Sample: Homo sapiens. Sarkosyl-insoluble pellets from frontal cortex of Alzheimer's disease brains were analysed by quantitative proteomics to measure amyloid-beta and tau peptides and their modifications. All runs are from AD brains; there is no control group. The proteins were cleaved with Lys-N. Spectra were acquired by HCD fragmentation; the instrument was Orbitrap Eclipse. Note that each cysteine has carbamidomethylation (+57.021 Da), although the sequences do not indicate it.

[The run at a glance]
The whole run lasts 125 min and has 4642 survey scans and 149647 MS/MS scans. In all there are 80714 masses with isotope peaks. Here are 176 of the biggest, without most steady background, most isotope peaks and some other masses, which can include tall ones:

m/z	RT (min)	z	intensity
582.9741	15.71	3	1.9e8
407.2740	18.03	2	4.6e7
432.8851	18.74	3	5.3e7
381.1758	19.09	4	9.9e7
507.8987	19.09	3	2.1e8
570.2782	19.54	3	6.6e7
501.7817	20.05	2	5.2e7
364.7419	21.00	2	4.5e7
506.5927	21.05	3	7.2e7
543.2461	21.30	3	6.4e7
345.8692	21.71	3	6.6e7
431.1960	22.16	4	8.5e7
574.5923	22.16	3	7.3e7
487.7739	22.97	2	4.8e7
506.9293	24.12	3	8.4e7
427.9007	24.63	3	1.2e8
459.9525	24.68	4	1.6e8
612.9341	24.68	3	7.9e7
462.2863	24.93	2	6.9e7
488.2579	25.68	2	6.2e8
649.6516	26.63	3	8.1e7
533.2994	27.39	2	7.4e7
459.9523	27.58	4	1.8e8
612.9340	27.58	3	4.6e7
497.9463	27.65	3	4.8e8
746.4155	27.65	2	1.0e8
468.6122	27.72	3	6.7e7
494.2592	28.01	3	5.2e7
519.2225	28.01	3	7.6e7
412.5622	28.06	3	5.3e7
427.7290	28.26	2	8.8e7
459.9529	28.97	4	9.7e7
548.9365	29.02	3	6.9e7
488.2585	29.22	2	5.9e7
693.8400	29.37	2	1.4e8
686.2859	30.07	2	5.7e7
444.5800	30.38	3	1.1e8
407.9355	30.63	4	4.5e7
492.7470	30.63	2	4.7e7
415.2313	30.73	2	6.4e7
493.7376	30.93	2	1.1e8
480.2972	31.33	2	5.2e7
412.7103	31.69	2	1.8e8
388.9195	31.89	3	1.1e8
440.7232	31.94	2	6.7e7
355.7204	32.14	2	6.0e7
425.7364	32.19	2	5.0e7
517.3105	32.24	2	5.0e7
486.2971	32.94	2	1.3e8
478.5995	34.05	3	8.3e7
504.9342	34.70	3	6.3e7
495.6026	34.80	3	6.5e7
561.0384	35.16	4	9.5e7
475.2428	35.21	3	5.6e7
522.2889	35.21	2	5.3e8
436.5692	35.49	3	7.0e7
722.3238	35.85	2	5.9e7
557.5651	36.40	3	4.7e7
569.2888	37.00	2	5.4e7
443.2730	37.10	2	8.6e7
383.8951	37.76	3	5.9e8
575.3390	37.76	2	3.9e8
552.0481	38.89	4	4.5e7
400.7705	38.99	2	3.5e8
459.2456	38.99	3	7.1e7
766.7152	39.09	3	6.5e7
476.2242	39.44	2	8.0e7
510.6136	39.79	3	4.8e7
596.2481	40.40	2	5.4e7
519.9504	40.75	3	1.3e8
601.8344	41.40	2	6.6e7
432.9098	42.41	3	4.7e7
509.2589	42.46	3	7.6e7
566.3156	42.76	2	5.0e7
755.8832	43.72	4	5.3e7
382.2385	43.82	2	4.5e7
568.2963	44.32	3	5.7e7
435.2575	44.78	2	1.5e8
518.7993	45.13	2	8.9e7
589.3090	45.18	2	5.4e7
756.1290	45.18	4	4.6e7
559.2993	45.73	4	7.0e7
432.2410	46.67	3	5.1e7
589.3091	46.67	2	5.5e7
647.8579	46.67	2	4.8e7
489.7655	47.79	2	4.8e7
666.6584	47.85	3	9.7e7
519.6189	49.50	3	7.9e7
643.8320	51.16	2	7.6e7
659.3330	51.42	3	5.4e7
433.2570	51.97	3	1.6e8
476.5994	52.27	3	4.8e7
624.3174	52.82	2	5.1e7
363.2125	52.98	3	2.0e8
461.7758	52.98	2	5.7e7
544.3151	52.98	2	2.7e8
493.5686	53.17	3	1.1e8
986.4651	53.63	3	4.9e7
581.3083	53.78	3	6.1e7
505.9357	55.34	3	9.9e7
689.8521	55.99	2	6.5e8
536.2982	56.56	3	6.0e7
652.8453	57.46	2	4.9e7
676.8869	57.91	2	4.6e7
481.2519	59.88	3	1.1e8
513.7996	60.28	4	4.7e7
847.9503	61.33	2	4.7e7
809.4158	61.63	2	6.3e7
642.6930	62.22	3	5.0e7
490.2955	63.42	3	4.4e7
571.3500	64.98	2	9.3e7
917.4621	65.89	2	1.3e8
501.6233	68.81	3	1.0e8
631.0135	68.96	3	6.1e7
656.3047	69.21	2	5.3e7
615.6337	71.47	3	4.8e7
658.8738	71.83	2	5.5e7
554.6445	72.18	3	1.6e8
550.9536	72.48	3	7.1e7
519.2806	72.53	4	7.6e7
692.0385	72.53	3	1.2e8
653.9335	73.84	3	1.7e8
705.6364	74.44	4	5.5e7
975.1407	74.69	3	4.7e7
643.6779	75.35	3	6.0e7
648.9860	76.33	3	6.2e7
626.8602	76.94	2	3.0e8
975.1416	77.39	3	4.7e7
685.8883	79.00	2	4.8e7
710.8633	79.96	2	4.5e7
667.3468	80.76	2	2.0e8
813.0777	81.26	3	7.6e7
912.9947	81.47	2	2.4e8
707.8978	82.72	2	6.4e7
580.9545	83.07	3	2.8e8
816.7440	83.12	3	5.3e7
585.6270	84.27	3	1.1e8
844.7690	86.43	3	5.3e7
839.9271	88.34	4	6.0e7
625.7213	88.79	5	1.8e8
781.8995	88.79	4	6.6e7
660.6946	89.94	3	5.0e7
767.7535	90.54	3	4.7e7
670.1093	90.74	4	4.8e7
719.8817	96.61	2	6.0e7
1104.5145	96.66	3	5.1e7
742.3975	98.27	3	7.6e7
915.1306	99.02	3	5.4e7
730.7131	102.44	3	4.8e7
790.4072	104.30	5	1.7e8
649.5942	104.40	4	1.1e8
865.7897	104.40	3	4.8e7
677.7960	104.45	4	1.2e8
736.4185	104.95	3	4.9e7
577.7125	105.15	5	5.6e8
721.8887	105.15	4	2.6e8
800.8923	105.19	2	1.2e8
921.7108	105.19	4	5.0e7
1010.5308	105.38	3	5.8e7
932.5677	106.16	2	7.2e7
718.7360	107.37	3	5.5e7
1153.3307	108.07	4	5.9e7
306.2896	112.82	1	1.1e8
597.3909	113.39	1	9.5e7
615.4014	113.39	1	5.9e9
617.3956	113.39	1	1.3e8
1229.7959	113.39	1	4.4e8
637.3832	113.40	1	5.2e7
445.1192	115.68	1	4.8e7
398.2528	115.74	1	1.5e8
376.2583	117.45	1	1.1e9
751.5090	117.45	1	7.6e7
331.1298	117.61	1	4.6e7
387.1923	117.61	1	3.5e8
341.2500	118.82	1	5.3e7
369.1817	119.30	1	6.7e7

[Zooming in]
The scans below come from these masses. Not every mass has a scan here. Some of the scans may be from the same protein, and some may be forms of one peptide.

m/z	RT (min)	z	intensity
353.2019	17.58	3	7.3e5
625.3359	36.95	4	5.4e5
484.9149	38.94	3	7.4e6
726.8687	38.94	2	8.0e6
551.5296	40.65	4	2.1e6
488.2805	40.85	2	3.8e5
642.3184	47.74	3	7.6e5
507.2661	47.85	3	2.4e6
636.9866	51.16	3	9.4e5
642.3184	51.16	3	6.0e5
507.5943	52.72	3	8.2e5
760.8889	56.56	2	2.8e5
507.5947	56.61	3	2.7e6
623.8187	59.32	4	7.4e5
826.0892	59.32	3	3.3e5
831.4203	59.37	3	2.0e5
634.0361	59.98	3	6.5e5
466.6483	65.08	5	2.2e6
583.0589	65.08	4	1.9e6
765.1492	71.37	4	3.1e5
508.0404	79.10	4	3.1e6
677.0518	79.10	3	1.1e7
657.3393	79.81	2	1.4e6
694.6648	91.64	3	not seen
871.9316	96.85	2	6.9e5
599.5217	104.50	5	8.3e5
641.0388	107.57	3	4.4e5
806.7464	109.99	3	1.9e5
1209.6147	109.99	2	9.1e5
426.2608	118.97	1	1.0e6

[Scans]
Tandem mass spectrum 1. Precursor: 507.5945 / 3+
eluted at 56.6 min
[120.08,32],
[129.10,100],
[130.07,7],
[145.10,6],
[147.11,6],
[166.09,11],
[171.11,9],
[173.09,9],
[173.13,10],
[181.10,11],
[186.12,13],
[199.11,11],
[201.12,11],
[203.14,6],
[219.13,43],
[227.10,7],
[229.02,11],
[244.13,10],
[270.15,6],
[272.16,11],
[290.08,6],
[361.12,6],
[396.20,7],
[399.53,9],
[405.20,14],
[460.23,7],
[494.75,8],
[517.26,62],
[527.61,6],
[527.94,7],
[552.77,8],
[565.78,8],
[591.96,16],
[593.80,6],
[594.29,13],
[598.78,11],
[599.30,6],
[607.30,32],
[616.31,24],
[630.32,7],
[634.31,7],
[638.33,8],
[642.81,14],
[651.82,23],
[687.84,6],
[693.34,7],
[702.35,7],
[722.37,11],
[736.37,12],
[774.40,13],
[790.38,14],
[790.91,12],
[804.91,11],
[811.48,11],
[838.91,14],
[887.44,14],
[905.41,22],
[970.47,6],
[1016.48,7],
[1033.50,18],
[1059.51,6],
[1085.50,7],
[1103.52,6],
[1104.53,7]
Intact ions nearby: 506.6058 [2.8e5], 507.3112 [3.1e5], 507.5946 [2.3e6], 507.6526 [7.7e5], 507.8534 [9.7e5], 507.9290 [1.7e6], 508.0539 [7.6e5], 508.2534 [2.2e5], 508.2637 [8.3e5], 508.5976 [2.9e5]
First choice: KN[+0.9840]GLSRDFNPTATV
Confidence: almost certain
Protein: Hexokinase-1 (HK1, P19367)
Peak annotations: 120.08 imm F, 145.10 int TA-CO, 171.11 int GL, 173.09 int TA, 199.11 b4-NH3^2+, 201.12 y2-H2O, 219.13 y2, 227.10 b2-NH3, 244.13 b2, 270.15 int PTA, 272.16 y3-H2O, 460.23 b8^2+, 517.26 b9^2+, 565.78 b10^2+, 607.30 b11-H2O^2+, 616.31 b11^2+, 630.32 y12-H2O^2+, 642.81 b12-H2O^2+, 651.82 b12^2+, 693.34 b13-H2O^2+, 702.35 b13^2+, 1016.48 b9-NH3, 1033.50 b9

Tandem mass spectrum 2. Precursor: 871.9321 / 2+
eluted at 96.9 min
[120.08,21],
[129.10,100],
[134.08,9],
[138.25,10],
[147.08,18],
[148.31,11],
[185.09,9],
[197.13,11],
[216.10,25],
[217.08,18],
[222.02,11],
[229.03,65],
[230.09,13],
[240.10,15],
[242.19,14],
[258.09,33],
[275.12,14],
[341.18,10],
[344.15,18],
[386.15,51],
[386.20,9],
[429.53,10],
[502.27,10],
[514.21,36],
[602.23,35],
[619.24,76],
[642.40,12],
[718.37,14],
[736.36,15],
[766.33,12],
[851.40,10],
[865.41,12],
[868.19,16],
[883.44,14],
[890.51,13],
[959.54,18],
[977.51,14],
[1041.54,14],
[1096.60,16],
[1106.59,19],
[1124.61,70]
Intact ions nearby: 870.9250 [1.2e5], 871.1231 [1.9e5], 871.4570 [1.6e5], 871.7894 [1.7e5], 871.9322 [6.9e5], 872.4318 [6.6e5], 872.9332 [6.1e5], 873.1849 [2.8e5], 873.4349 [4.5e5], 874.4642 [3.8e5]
First choice: KLPVGFTFSFPCQQS
Confidence: highly likely
Protein: Hexokinase-1 (HK1, P19367)
Peak annotations: 120.08 imm F, 216.10 y2-H2O, 217.08 y2-NH3, 242.19 b2, 344.15 y3-H2O, 386.15 int PCQ, 502.27 int PVGFT, 514.21 int PCQQ, 602.23 y5-NH3, 619.24 y5, 642.40 b6, 766.33 y6, 890.51 b8, 959.54 b9-H2O, 1106.59 b10-H2O, 1124.61 b10

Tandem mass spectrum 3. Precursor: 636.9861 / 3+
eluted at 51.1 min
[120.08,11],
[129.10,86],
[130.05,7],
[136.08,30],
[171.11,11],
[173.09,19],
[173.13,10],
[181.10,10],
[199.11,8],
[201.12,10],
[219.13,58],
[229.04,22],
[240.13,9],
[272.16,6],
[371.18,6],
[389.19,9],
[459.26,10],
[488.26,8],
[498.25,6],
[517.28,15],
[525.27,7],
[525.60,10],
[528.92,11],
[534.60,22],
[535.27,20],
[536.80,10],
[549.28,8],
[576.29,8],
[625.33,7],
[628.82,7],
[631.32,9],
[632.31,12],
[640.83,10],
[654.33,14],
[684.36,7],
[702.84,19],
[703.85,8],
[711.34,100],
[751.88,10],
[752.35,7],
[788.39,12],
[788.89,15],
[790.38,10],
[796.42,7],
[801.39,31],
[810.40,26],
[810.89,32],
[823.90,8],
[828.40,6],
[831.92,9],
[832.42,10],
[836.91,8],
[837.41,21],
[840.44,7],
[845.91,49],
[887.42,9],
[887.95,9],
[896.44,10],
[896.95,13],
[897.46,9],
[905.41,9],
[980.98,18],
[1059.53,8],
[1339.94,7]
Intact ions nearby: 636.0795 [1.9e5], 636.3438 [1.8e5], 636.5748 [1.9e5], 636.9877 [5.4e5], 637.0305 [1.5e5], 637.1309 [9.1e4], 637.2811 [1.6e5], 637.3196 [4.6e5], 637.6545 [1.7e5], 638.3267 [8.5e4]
Relative to scan 1, the neutral mass is about 388.17 Da heavier. The peaks in common include scan 1's y2. Shifted by that mass, divided by the ion's charge: scan 1's b2 to 632.31 (b5 here), b8^2+ to 654.33 (b11^2+ here), b9^2+ to 711.34 (b12^2+ here), b11^2+ to 810.40 (b14^2+ here), b12^2+ to 845.91 (b15^2+ here).
First choice: KEMKN[+0.9840]GLSRDFNPTATV
Confidence: highly likely
Protein: Hexokinase-1 (HK1, P19367)
Peak annotations: 120.08 imm F, 171.11 int GL, 173.09 int TA, 181.10 int PT-H2O, 199.11 int PT, 201.12 y2-H2O, 219.13 y2, 240.13 b2-H2O, 272.16 y3-H2O, 371.18 b3-H2O, 389.19 b3, 488.26 y5, 517.28 b4, 631.32 parent-NH3^3+, 632.31 b5, 654.33 b11^2+, 702.84 b12-NH3^2+, 711.34 b12^2+, 751.88 y14-H2O^2+, 801.39 b14-H2O^2+, 810.40 b14^2+, 836.91 b15-H2O^2+, 837.41 b15-NH3^2+, 845.91 b15^2+, 887.42 b16-H2O^2+, 896.44 b16^2+, 896.95 b16^2+ isotope

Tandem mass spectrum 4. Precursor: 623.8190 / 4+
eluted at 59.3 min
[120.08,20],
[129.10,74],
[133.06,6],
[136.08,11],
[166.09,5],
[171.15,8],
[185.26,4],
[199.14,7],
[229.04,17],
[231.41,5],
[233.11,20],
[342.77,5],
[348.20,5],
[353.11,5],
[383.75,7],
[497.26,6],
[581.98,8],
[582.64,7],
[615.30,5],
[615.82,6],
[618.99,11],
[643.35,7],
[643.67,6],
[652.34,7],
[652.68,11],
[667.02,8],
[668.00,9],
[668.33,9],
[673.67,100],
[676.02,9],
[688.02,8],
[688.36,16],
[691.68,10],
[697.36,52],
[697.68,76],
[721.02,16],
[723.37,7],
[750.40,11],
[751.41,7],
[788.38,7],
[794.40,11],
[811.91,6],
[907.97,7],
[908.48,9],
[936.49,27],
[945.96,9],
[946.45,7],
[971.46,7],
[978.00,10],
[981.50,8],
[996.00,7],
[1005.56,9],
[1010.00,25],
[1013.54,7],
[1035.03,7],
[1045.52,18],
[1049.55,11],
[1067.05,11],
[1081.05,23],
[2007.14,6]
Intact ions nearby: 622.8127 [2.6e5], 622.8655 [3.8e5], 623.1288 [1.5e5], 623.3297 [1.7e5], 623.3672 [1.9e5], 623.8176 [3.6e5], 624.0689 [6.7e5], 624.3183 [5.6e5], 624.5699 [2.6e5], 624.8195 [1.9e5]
First choice: KTVCGVVSRRAAQLCGAGM[+15.9949]AAVVD
Confidence: highly likely
Protein: Hexokinase-1 (HK1, P19367)
Peak annotations: 233.11 y2, 581.98 b16^3+, 673.67 b19^3+, 697.36 b20^3+, 697.68 b20^3+ isotope, 721.02 b21^3+, 907.97 b17^2+, 908.48 b17^2+ isotope, 936.49 b18^2+, 1010.00 b19^2+, 1045.52 b20^2+, 1081.05 b21^2+

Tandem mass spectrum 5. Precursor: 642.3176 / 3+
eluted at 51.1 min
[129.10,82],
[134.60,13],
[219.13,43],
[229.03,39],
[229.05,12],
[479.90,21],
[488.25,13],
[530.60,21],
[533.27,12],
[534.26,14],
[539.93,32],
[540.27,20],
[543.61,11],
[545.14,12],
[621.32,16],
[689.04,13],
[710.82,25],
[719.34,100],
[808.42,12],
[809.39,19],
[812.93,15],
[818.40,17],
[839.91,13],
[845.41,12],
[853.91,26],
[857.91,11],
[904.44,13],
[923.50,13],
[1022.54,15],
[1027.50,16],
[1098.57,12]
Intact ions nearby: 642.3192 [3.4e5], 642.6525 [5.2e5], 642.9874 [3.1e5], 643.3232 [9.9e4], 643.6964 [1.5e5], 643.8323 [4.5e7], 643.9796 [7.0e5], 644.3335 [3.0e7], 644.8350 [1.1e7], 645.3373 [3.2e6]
Against scan 3, this peptide measures about 15.99 Da heavier. Shared peaks include scan 3's y2. Shifted by that mass, divided by the ion's charge: that scan's b4 to 533.27, b12^2+ to 719.34, b15^2+ to 853.91, b16^2+ to 904.44.
First choice: KEM[+15.9949]KN[+0.9840]GLSRDFNPTATV
Confidence: about even
Runners-up: KEM[+15.9949]KNGLSRDFN[+0.9840]PTATV [less likely]
Protein: Hexokinase-1 (HK1, P19367), if the peptide is right
Peak annotations for the first candidate: 219.13 y2, 533.27 b4, 710.82 b12-NH3^2+, 719.34 b12^2+, 809.39 b14-H2O^2+, 818.40 b7, 845.41 b15-NH3^2+, 853.91 b15^2+, 904.44 b16^2+

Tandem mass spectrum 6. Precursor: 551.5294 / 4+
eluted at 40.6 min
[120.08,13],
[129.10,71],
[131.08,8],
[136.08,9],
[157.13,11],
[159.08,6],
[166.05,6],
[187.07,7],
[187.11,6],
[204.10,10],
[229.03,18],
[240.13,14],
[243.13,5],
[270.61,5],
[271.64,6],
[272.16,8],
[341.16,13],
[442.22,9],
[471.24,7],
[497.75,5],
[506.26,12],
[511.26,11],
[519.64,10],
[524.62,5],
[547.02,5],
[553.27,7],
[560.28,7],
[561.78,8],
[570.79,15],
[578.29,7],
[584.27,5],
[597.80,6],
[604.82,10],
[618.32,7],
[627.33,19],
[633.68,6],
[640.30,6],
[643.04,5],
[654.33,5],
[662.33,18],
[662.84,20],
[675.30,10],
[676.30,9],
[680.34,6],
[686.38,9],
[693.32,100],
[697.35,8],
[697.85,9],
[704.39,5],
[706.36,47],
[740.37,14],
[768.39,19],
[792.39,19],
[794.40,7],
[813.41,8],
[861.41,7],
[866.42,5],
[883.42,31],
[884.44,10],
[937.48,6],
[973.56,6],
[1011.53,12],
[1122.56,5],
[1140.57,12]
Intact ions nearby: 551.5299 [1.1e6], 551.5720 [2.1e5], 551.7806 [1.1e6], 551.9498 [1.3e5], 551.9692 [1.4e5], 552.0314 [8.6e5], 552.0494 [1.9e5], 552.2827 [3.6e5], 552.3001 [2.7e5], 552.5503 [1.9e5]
First choice: KFNTSDVSAIEKN[+0.9840]KEGLHNA
Confidence: almost certain
Protein: Hexokinase-1 (HK1, P19367)
Peak annotations: 120.08 imm F, 131.08 int SA-CO, 159.08 int SA, 187.07 y2-NH3, 187.11 int VS, 204.10 y2, 243.13 int IE, 272.16 int SAI, 341.16 y3, 442.22 y8^2+, 471.24 y13^3+, 497.75 y9-NH3^2+, 506.26 y9^2+, 511.26 y5, 547.02 parent-H2O^4+, 560.28 b5-H2O, 561.78 y10-H2O^2+, 570.79 y10^2+, 578.29 b5, 618.32 y11-H2O^2+, 627.33 y11^2+, 640.30 y6, 654.33 y12-NH3^2+, 662.84 y12^2+, 675.30 b6-H2O, 676.30 b6-NH3, 693.32 b6, 697.35 y13-H2O^2+, 697.85 y13-NH3^2+, 706.36 y13^2+, 768.39 y7, 792.39 b7, 813.41 y15^2+, 861.41 b8-H2O, 883.42 y8, 1011.53 y9, 1122.56 y10-H2O, 1140.57 y10

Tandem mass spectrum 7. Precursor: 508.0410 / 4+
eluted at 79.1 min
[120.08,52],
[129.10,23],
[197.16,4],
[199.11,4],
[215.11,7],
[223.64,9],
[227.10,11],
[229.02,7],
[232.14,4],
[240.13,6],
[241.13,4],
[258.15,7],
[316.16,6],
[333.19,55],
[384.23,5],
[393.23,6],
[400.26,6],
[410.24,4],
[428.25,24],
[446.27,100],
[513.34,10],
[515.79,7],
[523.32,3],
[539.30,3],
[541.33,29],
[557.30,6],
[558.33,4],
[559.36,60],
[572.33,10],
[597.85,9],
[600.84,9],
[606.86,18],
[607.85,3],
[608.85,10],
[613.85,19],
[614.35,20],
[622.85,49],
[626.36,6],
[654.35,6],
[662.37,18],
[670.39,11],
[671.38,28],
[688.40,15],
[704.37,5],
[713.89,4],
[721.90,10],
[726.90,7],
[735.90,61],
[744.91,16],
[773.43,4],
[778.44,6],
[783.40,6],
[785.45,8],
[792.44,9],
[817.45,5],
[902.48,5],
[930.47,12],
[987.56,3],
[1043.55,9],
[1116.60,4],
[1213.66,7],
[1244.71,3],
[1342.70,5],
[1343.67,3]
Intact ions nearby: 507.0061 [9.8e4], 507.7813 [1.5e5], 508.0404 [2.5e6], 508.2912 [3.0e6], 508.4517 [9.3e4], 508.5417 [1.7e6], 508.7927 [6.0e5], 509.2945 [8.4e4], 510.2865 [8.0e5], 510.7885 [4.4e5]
First choice: KEGLLFEGRITPELLTRG
Confidence: almost certain
Protein: Hexokinase-1 (HK1, P19367)
Peak annotations: 120.08 imm F, 199.11 int TP, 215.11 y2-NH3, 223.64 y4^2+, 227.10 int PE, 232.14 y2, 240.13 b2-H2O, 258.15 b2, 316.16 y3-NH3, 333.19 y3, 384.23 y7-H2O^2+, 393.23 y7^2+, 400.26 a4, 410.24 b4-H2O, 428.25 b4, 446.27 y4, 513.34 a5, 515.79 b9^2+, 523.32 b5-H2O, 541.33 b5, 559.36 y5, 572.33 b10^2+, 597.85 y11-H2O^2+, 606.86 y11^2+, 613.85 b11-H2O^2+, 614.35 b11-NH3^2+, 622.85 b11^2+, 662.37 b12-H2O^2+, 670.39 b6-H2O, 671.38 b12^2+, 688.40 b6, 726.90 b13-H2O^2+, 735.90 b13^2+, 744.91 y13^2+, 785.45 y7, 792.44 b14^2+, 817.45 b7, 1244.71 b11

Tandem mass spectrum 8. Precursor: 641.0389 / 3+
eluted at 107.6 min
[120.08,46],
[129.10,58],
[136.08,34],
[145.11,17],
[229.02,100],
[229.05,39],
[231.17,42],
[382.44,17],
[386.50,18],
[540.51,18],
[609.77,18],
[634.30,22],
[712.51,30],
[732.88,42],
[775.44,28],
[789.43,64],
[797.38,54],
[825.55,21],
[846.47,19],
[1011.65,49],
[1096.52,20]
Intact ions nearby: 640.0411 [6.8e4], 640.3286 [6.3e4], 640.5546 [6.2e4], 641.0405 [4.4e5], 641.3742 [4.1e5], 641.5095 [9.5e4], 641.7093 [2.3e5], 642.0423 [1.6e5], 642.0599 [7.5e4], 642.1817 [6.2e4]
First choice: KMVSGMYLGELVRLILV
Confidence: almost certain
Protein: Hexokinase-1 (HK1, P19367)
Peak annotations: 136.08 imm Y, 231.17 y2, 634.30 b6, 712.51 y6, 732.88 b13^2+, 789.43 b14^2+, 797.38 b7, 1011.65 y9, 1096.52 b10

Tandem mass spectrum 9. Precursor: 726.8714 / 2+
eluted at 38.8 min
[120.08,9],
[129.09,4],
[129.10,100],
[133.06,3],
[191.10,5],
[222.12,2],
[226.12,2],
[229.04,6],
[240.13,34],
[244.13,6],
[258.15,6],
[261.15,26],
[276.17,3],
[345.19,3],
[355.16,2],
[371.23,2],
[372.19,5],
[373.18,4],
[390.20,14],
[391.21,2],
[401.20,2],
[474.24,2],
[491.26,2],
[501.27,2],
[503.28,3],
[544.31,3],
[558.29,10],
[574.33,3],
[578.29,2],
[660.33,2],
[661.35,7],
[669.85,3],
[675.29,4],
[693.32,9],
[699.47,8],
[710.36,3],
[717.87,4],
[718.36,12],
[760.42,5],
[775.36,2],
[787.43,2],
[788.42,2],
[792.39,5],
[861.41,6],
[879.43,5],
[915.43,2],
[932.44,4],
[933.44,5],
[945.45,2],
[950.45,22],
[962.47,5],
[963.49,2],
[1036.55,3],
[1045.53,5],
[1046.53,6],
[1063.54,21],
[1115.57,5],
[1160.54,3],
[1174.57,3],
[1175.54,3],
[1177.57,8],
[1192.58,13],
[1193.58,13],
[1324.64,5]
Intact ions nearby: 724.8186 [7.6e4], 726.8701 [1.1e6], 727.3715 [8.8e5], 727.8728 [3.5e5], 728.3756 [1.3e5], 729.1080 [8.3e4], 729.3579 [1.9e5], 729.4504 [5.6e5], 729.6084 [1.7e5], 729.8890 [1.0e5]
Compared with scan 6, the neutral mass is about 750.36 Da lighter. The peaks in common include scan 6's b5, b6 and b7. Moved by the same mass: scan 6's y8 to 133.06 (y1 here).
First choice: KFNTSDVSAIEKN
Confidence: almost certain
Protein: Hexokinase-1 (HK1, P19367)
Peak annotations: 120.08 imm F, 133.06 y1, 240.13 int EK-H2O, 244.13 y2-NH3, 258.15 int EK, 261.15 y2, 276.17 b2, 371.23 int IEK, 372.19 y3-H2O, 373.18 y3-NH3, 390.20 y3, 401.20 int SAIE, 491.26 b4, 503.28 y4, 574.33 y5, 578.29 b5, 661.35 y6, 693.32 b6, 717.87 parent-H2O^2+, 718.36 parent-NH3^2+, 760.42 y7, 775.36 b7-NH3, 792.39 b7, 861.41 b8-H2O, 879.43 b8, 932.44 b9-H2O, 933.44 b9-NH3, 945.45 y9-NH3, 950.45 b9, 962.47 y9, 1045.53 b10-H2O, 1046.53 b10-NH3, 1063.54 b10, 1160.54 y11-NH3, 1174.57 b11-H2O, 1175.54 b11-NH3, 1177.57 y11, 1192.58 b11, 1193.58 b11 isotope, 1324.64 y12

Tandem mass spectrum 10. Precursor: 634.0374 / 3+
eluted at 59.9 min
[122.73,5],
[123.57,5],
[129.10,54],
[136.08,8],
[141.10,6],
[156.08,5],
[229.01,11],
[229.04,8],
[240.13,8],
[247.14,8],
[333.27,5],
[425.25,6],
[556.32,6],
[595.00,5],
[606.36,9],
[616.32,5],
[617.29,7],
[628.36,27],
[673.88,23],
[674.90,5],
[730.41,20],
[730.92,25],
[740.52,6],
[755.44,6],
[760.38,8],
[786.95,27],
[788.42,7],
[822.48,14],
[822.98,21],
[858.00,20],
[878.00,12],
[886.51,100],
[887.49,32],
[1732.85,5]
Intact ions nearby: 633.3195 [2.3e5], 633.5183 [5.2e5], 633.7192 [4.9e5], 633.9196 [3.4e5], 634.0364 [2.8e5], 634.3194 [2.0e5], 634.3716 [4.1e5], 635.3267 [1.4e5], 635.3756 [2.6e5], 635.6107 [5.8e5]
First choice: KGAALITAVGVRLRTEASS
Confidence: highly likely
Protein: Hexokinase-1 (HK1, P19367)
Peak annotations: 240.13 b3-NH3, 628.36 parent-NH3^3+, 673.88 y13^2+, 730.41 y14^2+, 730.92 y14^2+ isotope, 786.95 y15^2+, 822.48 y16^2+, 822.98 y16^2+ isotope, 858.00 y17^2+, 878.00 y18-NH3^2+, 886.51 y18^2+

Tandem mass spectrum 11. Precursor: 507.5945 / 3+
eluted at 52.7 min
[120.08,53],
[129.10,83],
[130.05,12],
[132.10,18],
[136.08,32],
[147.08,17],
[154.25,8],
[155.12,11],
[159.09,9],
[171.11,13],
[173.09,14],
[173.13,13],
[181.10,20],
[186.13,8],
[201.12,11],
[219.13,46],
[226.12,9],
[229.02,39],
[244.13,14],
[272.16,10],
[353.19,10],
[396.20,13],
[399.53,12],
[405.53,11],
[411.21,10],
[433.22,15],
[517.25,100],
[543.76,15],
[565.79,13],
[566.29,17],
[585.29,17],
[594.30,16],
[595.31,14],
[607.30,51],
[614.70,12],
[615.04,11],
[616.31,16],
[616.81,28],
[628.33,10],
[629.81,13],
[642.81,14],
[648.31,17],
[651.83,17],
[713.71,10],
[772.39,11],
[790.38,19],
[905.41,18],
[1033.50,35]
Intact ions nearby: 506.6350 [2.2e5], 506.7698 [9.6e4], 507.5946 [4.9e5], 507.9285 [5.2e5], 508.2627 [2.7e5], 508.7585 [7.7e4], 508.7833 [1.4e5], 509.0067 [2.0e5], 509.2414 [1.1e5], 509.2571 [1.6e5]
Same precursor as scan 1, but 4 min earlier. Recurring here: scan 1's b2, b9, b9^2+, b10^2+, b11^2+, b12^2+ and y2.
First choice: KN[+0.9840]GLSRDFNPTATV
Confidence: highly likely
Protein: Hexokinase-1 (HK1, P19367)
Peak annotations: 120.08 imm F, 171.11 int GL, 173.09 int TA, 201.12 y2-H2O, 219.13 y2, 226.12 b2-H2O, 244.13 b2, 272.16 y3-H2O, 517.25 b9^2+, 565.79 b10^2+, 566.29 b10^2+ isotope, 585.29 y6-NH3, 607.30 b11-H2O^2+, 616.31 b11^2+, 642.81 b12-H2O^2+, 651.83 b12^2+, 772.39 b7, 1033.50 b9

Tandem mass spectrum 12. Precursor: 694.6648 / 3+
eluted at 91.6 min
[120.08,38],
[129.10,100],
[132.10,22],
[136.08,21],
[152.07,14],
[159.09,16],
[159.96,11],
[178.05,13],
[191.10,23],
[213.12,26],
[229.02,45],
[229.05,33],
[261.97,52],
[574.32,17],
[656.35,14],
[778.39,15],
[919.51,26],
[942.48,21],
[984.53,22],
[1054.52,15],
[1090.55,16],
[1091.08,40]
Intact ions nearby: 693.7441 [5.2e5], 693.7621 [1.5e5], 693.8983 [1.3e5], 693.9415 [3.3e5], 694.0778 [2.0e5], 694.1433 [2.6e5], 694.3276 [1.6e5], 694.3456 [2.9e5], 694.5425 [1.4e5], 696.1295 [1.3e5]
First choice: unassigned

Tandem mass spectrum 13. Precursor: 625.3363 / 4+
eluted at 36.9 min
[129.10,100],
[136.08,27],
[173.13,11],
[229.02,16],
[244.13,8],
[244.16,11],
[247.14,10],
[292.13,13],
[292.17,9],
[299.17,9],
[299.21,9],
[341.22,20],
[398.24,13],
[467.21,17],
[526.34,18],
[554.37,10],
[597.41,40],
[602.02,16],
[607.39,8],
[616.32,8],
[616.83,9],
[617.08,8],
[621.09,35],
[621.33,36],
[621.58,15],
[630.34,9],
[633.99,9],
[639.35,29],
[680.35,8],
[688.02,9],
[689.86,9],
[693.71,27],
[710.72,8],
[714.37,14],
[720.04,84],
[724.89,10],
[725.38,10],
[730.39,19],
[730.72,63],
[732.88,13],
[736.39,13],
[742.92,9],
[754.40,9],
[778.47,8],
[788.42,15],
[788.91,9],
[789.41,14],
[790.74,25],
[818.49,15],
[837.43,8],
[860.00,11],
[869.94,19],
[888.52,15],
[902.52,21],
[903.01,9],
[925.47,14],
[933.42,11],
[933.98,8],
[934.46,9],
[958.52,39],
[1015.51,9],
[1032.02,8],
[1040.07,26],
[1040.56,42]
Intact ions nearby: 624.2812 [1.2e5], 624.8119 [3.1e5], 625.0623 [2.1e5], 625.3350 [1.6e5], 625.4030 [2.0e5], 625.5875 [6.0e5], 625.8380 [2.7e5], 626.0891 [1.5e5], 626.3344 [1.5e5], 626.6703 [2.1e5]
First choice: KYQYGGLNSGRPVTPPRTANPPK
Confidence: highly likely
Protein: Serine/threonine-protein phosphatase PP1-beta catalytic subunit (PPP1CB, P62140)
Peak annotations: 129.10 y1-H2O, 136.08 imm Y, 244.16 y2, 292.17 b2, 341.22 y3, 621.09 parent-NH3^4+, 639.35 y19^3+, 693.71 y20^3+, 720.04 b20^3+, 736.39 y21^3+, 790.74 y22^3+, 958.52 y19^2+, 1040.07 y20^2+

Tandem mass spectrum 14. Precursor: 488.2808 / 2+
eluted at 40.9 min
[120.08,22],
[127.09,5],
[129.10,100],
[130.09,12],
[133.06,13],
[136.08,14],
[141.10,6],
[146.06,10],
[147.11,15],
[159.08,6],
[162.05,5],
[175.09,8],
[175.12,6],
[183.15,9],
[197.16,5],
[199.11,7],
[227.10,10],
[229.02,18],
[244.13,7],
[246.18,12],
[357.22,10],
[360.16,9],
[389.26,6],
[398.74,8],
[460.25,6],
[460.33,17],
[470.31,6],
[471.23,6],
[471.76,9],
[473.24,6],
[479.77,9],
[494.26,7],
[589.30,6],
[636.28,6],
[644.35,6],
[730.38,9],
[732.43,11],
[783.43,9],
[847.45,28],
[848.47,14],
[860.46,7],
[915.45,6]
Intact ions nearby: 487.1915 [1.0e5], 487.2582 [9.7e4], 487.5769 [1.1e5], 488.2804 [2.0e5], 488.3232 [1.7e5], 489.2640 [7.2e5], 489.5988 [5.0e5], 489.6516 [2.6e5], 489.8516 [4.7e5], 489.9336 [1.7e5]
First choice: KDMLLEVK
Confidence: almost certain
Protein: Hexokinase-1 (HK1, P19367)
Peak annotations: 129.10 y1-H2O, 130.09 y1-NH3, 147.11 y1, 227.10 b2-NH3, 244.13 b2, 246.18 y2, 357.22 y3-H2O, 360.16 int DML, 471.23 b4-NH3, 479.77 parent-NH3^2+, 730.38 b6, 732.43 y6, 847.45 y7

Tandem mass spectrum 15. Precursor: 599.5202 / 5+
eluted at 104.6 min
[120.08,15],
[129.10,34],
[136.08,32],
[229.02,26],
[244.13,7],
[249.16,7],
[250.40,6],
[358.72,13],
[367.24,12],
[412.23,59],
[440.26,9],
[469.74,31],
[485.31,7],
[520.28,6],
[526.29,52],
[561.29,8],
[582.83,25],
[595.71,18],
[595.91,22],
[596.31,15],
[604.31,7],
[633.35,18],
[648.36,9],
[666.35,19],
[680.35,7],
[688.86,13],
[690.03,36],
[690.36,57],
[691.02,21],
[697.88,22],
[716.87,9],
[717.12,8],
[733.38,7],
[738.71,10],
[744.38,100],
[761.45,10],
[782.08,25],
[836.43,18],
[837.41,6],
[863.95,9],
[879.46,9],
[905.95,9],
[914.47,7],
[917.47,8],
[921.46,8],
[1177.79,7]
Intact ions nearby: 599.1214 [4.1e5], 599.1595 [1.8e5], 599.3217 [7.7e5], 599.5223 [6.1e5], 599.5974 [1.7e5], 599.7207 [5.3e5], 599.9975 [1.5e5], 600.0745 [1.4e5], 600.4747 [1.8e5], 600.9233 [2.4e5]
First choice: KIDKYLYAMRLSDETLIDIMTRFR at M+2
Confidence: almost certain
Protein: Hexokinase-1 (HK1, P19367)
Peak annotations: 120.08 imm F, 136.08 imm Y, 244.13 int DK, 412.23 y6^2+, 469.74 y7^2+, 485.31 b4, 526.29 y8^2+, 582.83 y9^2+, 595.71 parent-NH3^5+, 595.91 parent-NH3^5+ isotope, 633.35 y10^2+, 648.36 b5, 666.35 y16^3+, 688.86 y11-H2O^2+, 690.03 y17^3+, 697.88 y11^2+, 744.38 y18^3+, 761.45 b6, 782.08 y19^3+, 836.43 y20^3+, 863.95 b14^2+, 905.95 b15-NH3^2+, 914.47 b15^2+, 917.47 y22^3+, 921.46 y7-NH3

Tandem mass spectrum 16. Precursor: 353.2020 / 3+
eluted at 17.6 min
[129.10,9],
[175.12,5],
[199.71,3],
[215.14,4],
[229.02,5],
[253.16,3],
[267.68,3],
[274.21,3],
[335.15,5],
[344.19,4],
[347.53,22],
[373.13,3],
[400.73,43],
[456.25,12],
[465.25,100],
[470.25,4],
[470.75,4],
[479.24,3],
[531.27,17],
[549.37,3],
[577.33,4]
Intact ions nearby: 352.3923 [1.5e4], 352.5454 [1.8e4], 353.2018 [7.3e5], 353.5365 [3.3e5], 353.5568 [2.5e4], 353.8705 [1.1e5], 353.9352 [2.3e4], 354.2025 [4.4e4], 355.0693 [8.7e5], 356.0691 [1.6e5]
First choice: KEIRPVCR
Confidence: almost certain
Protein: Spliceosome RNA helicase DDX39B (DDX39B, Q13838)
Peak annotations: 175.12 y1, 335.15 y2, 344.19 y5^2+, 347.53 parent-NH3^3+, 400.73 y6^2+, 456.25 y7-H2O^2+, 465.25 y7^2+, 531.27 y4

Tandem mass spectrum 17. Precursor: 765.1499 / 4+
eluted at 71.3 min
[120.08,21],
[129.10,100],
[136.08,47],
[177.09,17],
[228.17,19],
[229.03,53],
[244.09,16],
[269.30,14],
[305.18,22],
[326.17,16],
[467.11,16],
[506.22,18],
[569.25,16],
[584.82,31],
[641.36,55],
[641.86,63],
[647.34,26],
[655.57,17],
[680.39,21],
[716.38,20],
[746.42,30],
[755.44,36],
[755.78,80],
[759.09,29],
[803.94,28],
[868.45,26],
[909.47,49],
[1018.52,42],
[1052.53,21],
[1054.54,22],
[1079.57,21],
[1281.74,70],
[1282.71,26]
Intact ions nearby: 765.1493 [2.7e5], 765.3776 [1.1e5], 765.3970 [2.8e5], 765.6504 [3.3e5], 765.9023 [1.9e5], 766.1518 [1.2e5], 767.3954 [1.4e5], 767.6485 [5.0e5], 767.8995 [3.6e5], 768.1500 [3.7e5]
First choice: KVEVVEERQAIPLDENEGIYVQDVKTG
Confidence: highly likely
Protein: Major vault protein (MVP, Q14764)
Peak annotations: 136.08 imm Y, 177.09 y2, 228.17 b2, 244.09 int EN, 305.18 y3, 326.17 int PLD, 506.22 int YVQD, 584.82 b10^2+, 641.36 b11^2+, 641.86 b11^2+ isotope, 647.34 y6, 746.42 b13^2+, 803.94 b14^2+, 868.45 b15^2+, 909.47 y8, 1018.52 b18^2+, 1079.57 y10, 1281.74 b11

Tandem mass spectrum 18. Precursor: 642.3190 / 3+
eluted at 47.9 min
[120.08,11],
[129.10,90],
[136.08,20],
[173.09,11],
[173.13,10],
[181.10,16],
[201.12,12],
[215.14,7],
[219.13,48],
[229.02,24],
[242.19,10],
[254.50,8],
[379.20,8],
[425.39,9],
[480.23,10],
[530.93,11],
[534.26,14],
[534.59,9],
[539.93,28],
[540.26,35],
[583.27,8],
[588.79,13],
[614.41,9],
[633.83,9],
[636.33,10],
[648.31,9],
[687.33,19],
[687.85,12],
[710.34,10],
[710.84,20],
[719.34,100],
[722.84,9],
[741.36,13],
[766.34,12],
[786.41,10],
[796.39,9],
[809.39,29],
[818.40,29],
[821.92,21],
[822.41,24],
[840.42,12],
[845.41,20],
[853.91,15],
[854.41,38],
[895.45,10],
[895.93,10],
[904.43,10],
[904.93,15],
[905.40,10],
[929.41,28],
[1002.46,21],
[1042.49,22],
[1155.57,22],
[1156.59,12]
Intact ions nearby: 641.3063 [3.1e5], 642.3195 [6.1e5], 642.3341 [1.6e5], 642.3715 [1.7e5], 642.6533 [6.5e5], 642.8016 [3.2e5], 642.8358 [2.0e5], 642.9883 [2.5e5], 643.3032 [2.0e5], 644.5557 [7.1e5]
Compared with scan 3, this peptide measures about 16.00 Da heavier. Shared peaks include scan 3's y2. Shifted by that mass, divided by the ion's charge: scan 3's b5 to 648.31, b12^2+ to 719.34, b15^2+ to 853.91, b16^2+ to 904.43.
First choice: KEM[+15.9949]KN[+0.9840]GLSRDFNPTATV
Confidence: more likely than not
Protein: Hexokinase-1 (HK1, P19367), if the peptide is right
Peak annotations: 120.08 imm F, 201.12 y2-H2O, 219.13 y2, 588.79 b10^2+, 636.33 parent-H2O^3+, 648.31 b5, 710.34 b12-H2O^2+, 710.84 b12-NH3^2+, 719.34 b12^2+, 809.39 b14-H2O^2+, 818.40 b7, 845.41 b15-NH3^2+, 853.91 b15^2+, 895.45 b16-H2O^2+, 895.93 b16-NH3^2+, 904.43 b16^2+, 904.93 b16^2+ isotope

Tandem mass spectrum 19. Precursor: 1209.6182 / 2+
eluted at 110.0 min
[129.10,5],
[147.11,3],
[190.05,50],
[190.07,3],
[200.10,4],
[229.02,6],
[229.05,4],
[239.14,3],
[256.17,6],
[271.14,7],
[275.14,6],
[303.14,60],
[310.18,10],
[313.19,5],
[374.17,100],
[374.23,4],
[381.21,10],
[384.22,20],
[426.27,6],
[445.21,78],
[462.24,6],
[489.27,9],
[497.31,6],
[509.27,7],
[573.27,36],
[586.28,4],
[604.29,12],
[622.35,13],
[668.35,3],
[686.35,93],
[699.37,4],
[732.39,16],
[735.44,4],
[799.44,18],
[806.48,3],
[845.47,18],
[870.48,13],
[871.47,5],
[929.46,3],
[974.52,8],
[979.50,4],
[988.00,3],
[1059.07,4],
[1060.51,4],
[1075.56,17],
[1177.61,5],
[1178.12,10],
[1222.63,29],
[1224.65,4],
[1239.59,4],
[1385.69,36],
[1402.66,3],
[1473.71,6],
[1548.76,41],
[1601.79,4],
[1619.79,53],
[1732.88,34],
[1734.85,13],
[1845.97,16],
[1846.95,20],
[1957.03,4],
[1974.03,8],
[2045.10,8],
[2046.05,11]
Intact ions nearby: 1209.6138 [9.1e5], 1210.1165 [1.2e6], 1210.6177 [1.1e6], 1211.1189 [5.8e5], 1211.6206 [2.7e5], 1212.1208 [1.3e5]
First choice: [+42.0106]-M[+15.9949]IAAQLLAYYFTELKDDQVK
Confidence: almost certain
Protein: Hexokinase-1 (HK1, P19367)
Peak annotations: 129.10 y1-H2O, 147.11 y1, 190.05 b1, 200.10 int AQ, 239.14 b2-CH4SO, 256.17 int IAA, 271.14 int AAQ, 275.14 a2, 303.14 b2, 310.18 b3-CH4SO, 313.19 int AQL, 374.17 b3, 381.21 b4-CH4SO, 384.22 int IAAQ, 426.27 int AQLL, 445.21 b4, 489.27 y4, 509.27 b5-CH4SO, 573.27 b5, 586.28 y5-H2O, 604.29 y5, 622.35 b6-CH4SO, 668.35 b6-H2O, 686.35 b6, 732.39 y6, 735.44 b7-CH4SO, 799.44 b7, 806.48 b8-CH4SO, 845.47 y7, 870.48 b8, 974.52 y8, 1075.56 y9, 1177.61 parent-CH4SO^2+, 1178.12 parent-CH4SO^2+ isotope, 1222.63 y10, 1385.69 y11, 1548.76 y12, 1601.79 y13-H2O, 1619.79 y13, 1732.88 y14, 1845.97 y15, 1974.03 y16

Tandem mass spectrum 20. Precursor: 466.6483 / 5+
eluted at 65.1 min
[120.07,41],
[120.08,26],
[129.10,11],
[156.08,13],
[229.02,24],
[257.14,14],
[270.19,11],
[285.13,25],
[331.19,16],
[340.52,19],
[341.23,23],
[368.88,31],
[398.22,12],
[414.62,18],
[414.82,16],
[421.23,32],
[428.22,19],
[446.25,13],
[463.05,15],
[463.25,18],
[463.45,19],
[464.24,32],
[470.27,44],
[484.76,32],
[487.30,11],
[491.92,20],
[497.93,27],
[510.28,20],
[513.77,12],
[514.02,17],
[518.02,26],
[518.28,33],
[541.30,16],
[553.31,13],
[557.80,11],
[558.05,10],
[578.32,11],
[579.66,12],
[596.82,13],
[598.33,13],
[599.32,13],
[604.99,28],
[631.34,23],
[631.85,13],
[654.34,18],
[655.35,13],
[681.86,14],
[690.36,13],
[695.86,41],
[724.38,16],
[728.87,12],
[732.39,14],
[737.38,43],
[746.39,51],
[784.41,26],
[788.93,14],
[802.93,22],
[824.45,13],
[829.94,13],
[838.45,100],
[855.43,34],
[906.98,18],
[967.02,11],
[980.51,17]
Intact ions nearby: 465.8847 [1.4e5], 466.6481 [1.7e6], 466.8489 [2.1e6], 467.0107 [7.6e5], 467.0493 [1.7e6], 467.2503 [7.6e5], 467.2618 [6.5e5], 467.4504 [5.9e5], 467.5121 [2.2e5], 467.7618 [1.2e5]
First choice: RLAEQHRQIEETLAHFHLT
Confidence: almost certain
Protein: Hexokinase-1 (HK1, P19367)
Peak annotations: 120.07 y1, 120.08 imm F, 257.14 int HF-CO, 270.19 b2, 285.13 int HF, 340.52 b8^3+, 341.23 b3, 398.22 int FHL, 421.23 b10^3+, 446.25 b7^2+, 463.05 parent-H2O^5+, 463.25 parent-NH3^5+, 463.45 parent-NH3^5+ isotope, 464.24 b11^3+, 470.27 b4, 497.93 b12^3+, 510.28 b8^2+, 598.33 b5, 604.99 b15^3+, 631.34 b10^2+, 654.34 y5, 695.86 b11^2+, 737.38 b18^3+, 746.39 b12^2+, 802.93 b13^2+, 829.94 b14-NH3^2+, 838.45 y7, 906.98 b15^2+, 980.51 b16^2+

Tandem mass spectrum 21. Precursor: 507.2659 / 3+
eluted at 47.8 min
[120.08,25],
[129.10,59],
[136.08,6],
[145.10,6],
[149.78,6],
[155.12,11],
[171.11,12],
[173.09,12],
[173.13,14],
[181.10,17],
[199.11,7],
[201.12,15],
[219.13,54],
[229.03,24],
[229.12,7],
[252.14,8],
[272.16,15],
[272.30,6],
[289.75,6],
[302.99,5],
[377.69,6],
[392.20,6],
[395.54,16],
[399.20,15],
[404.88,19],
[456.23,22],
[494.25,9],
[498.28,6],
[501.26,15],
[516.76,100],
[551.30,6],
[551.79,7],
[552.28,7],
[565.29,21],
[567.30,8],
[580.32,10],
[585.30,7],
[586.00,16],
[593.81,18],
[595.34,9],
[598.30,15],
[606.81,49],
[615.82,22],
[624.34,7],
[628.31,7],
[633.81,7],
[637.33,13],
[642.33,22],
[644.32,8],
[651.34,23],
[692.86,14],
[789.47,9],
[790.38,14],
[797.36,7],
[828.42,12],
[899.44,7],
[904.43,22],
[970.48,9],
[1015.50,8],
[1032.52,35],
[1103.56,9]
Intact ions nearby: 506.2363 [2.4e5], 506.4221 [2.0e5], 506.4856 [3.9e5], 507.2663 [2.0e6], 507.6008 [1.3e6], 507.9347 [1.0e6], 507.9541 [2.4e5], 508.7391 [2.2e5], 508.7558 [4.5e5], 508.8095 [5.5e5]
Compared with scan 1, this peptide measures about 0.99 Da lighter. Recurring here: scan 1's y2. Shifted by that mass, divided by the ion's charge: scan 1's b9 to 1032.52, b9^2+ to 516.76, b10^2+ to 565.29, b11^2+ to 615.82, b12^2+ to 651.34.
First choice: KNGLSRDFNPTATV
Confidence: highly likely
Protein: Hexokinase-1 (HK1, P19367)
Peak annotations: 120.08 imm F, 145.10 int TA-CO, 171.11 int GL, 173.09 int TA, 181.10 int PT-H2O, 199.11 int PT, 201.12 y2-H2O, 219.13 y2, 272.16 y3-H2O, 377.69 b7-NH3^2+, 501.26 parent-H2O^3+, 516.76 b9^2+, 565.29 b10^2+, 606.81 b11-H2O^2+, 615.82 b11^2+, 642.33 b12-H2O^2+, 651.34 b12^2+, 692.86 b13-H2O^2+, 1015.50 b9-NH3, 1032.52 b9

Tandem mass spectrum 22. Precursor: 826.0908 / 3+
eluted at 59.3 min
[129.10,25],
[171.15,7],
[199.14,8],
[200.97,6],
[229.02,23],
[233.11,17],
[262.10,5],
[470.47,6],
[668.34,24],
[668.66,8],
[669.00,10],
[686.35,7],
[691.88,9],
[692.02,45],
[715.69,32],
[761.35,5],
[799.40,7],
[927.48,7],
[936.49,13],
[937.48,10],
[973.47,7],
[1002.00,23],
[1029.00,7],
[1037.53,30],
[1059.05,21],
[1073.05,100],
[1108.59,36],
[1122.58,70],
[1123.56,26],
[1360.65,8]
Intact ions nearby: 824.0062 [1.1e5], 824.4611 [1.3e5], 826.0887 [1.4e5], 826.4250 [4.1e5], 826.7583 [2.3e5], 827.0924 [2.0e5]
Relative to scan 4, this peptide measures about 16.00 Da lighter. Recurring here: that scan's b18^2+ and y2. Shifted by that mass, divided by the ion's charge: that scan's b19^2+ to 1002.00, b20^2+ to 1037.53, b21^2+ to 1073.05.
First choice: KTVCGVVSRRAAQLCGAGMAAVVD
Confidence: about even
Protein: Hexokinase-1 (HK1, P19367), if the peptide is right
Peak annotations: 171.15 int VV-CO, 199.14 int VV, 233.11 y2, 927.48 b18-H2O^2+, 936.49 b18^2+, 1002.00 b19^2+, 1029.00 b20-NH3^2+, 1037.53 b20^2+, 1073.05 b21^2+, 1122.58 b22^2+

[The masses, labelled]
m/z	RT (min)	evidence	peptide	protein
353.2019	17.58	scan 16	KEIRPVCR	DDX39B
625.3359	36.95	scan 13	KYQYGGLNSGRPVTPPRTANPPK	PPP1CB
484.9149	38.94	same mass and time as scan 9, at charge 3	KFNTSDVSAIEKN	HK1
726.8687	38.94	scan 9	KFNTSDVSAIEKN	HK1
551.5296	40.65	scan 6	KFNTSDVSAIEKN[+0.9840]KEGLHNA	HK1
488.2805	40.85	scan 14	KDMLLEVK	HK1
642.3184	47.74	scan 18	KEM[+15.9949]KN[+0.9840]GLSRDFNPTATV (uncertain)	HK1, if the peptide is right
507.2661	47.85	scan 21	KNGLSRDFNPTATV	HK1
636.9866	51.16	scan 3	KEMKN[+0.9840]GLSRDFNPTATV	HK1
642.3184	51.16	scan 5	KEM[+15.9949]KN[+0.9840]GLSRDFNPTATV (uncertain)	HK1, if the peptide is right
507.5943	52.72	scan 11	KN[+0.9840]GLSRDFNPTATV	HK1
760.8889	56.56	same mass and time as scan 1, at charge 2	KN[+0.9840]GLSRDFNPTATV	HK1
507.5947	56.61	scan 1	KN[+0.9840]GLSRDFNPTATV	HK1
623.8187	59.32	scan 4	KTVCGVVSRRAAQLCGAGM[+15.9949]AAVVD	HK1
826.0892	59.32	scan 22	KTVCGVVSRRAAQLCGAGMAAVVD (uncertain)	HK1, if the peptide is right
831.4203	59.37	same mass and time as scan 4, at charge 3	KTVCGVVSRRAAQLCGAGM[+15.9949]AAVVD	HK1
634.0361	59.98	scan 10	KGAALITAVGVRLRTEASS	HK1
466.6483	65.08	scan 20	RLAEQHRQIEETLAHFHLT	HK1
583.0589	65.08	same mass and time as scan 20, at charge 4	RLAEQHRQIEETLAHFHLT	HK1
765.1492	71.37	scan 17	KVEVVEERQAIPLDENEGIYVQDVKTG	MVP
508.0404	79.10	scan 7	KEGLLFEGRITPELLTRG	HK1
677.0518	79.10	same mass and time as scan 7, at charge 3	KEGLLFEGRITPELLTRG	HK1
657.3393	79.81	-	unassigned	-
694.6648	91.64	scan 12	unassigned	-
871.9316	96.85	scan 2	KLPVGFTFSFPCQQS	HK1
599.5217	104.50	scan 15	KIDKYLYAMRLSDETLIDIMTRFR at M+2	HK1
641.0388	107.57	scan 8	KMVSGMYLGELVRLILV	HK1
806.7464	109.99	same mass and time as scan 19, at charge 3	[+42.0106]-M[+15.9949]IAAQLLAYYFTELKDDQVK	HK1
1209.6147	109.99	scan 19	[+42.0106]-M[+15.9949]IAAQLLAYYFTELKDDQVK	HK1
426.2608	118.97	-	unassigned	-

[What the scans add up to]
- Scans 1, 2, 3, 4, 6, 7, 8, 9, 10, 11, 14, 15, 19, 20 and 21: 13 peptides of Hexokinase-1 (HK1, P19367). These scans cover residues 1-61, 147-161, 295-311, 315-352, 462-488, 820-843 and 899-917 of its 917 residues. Scans 5, 18 and 22 may belong here too.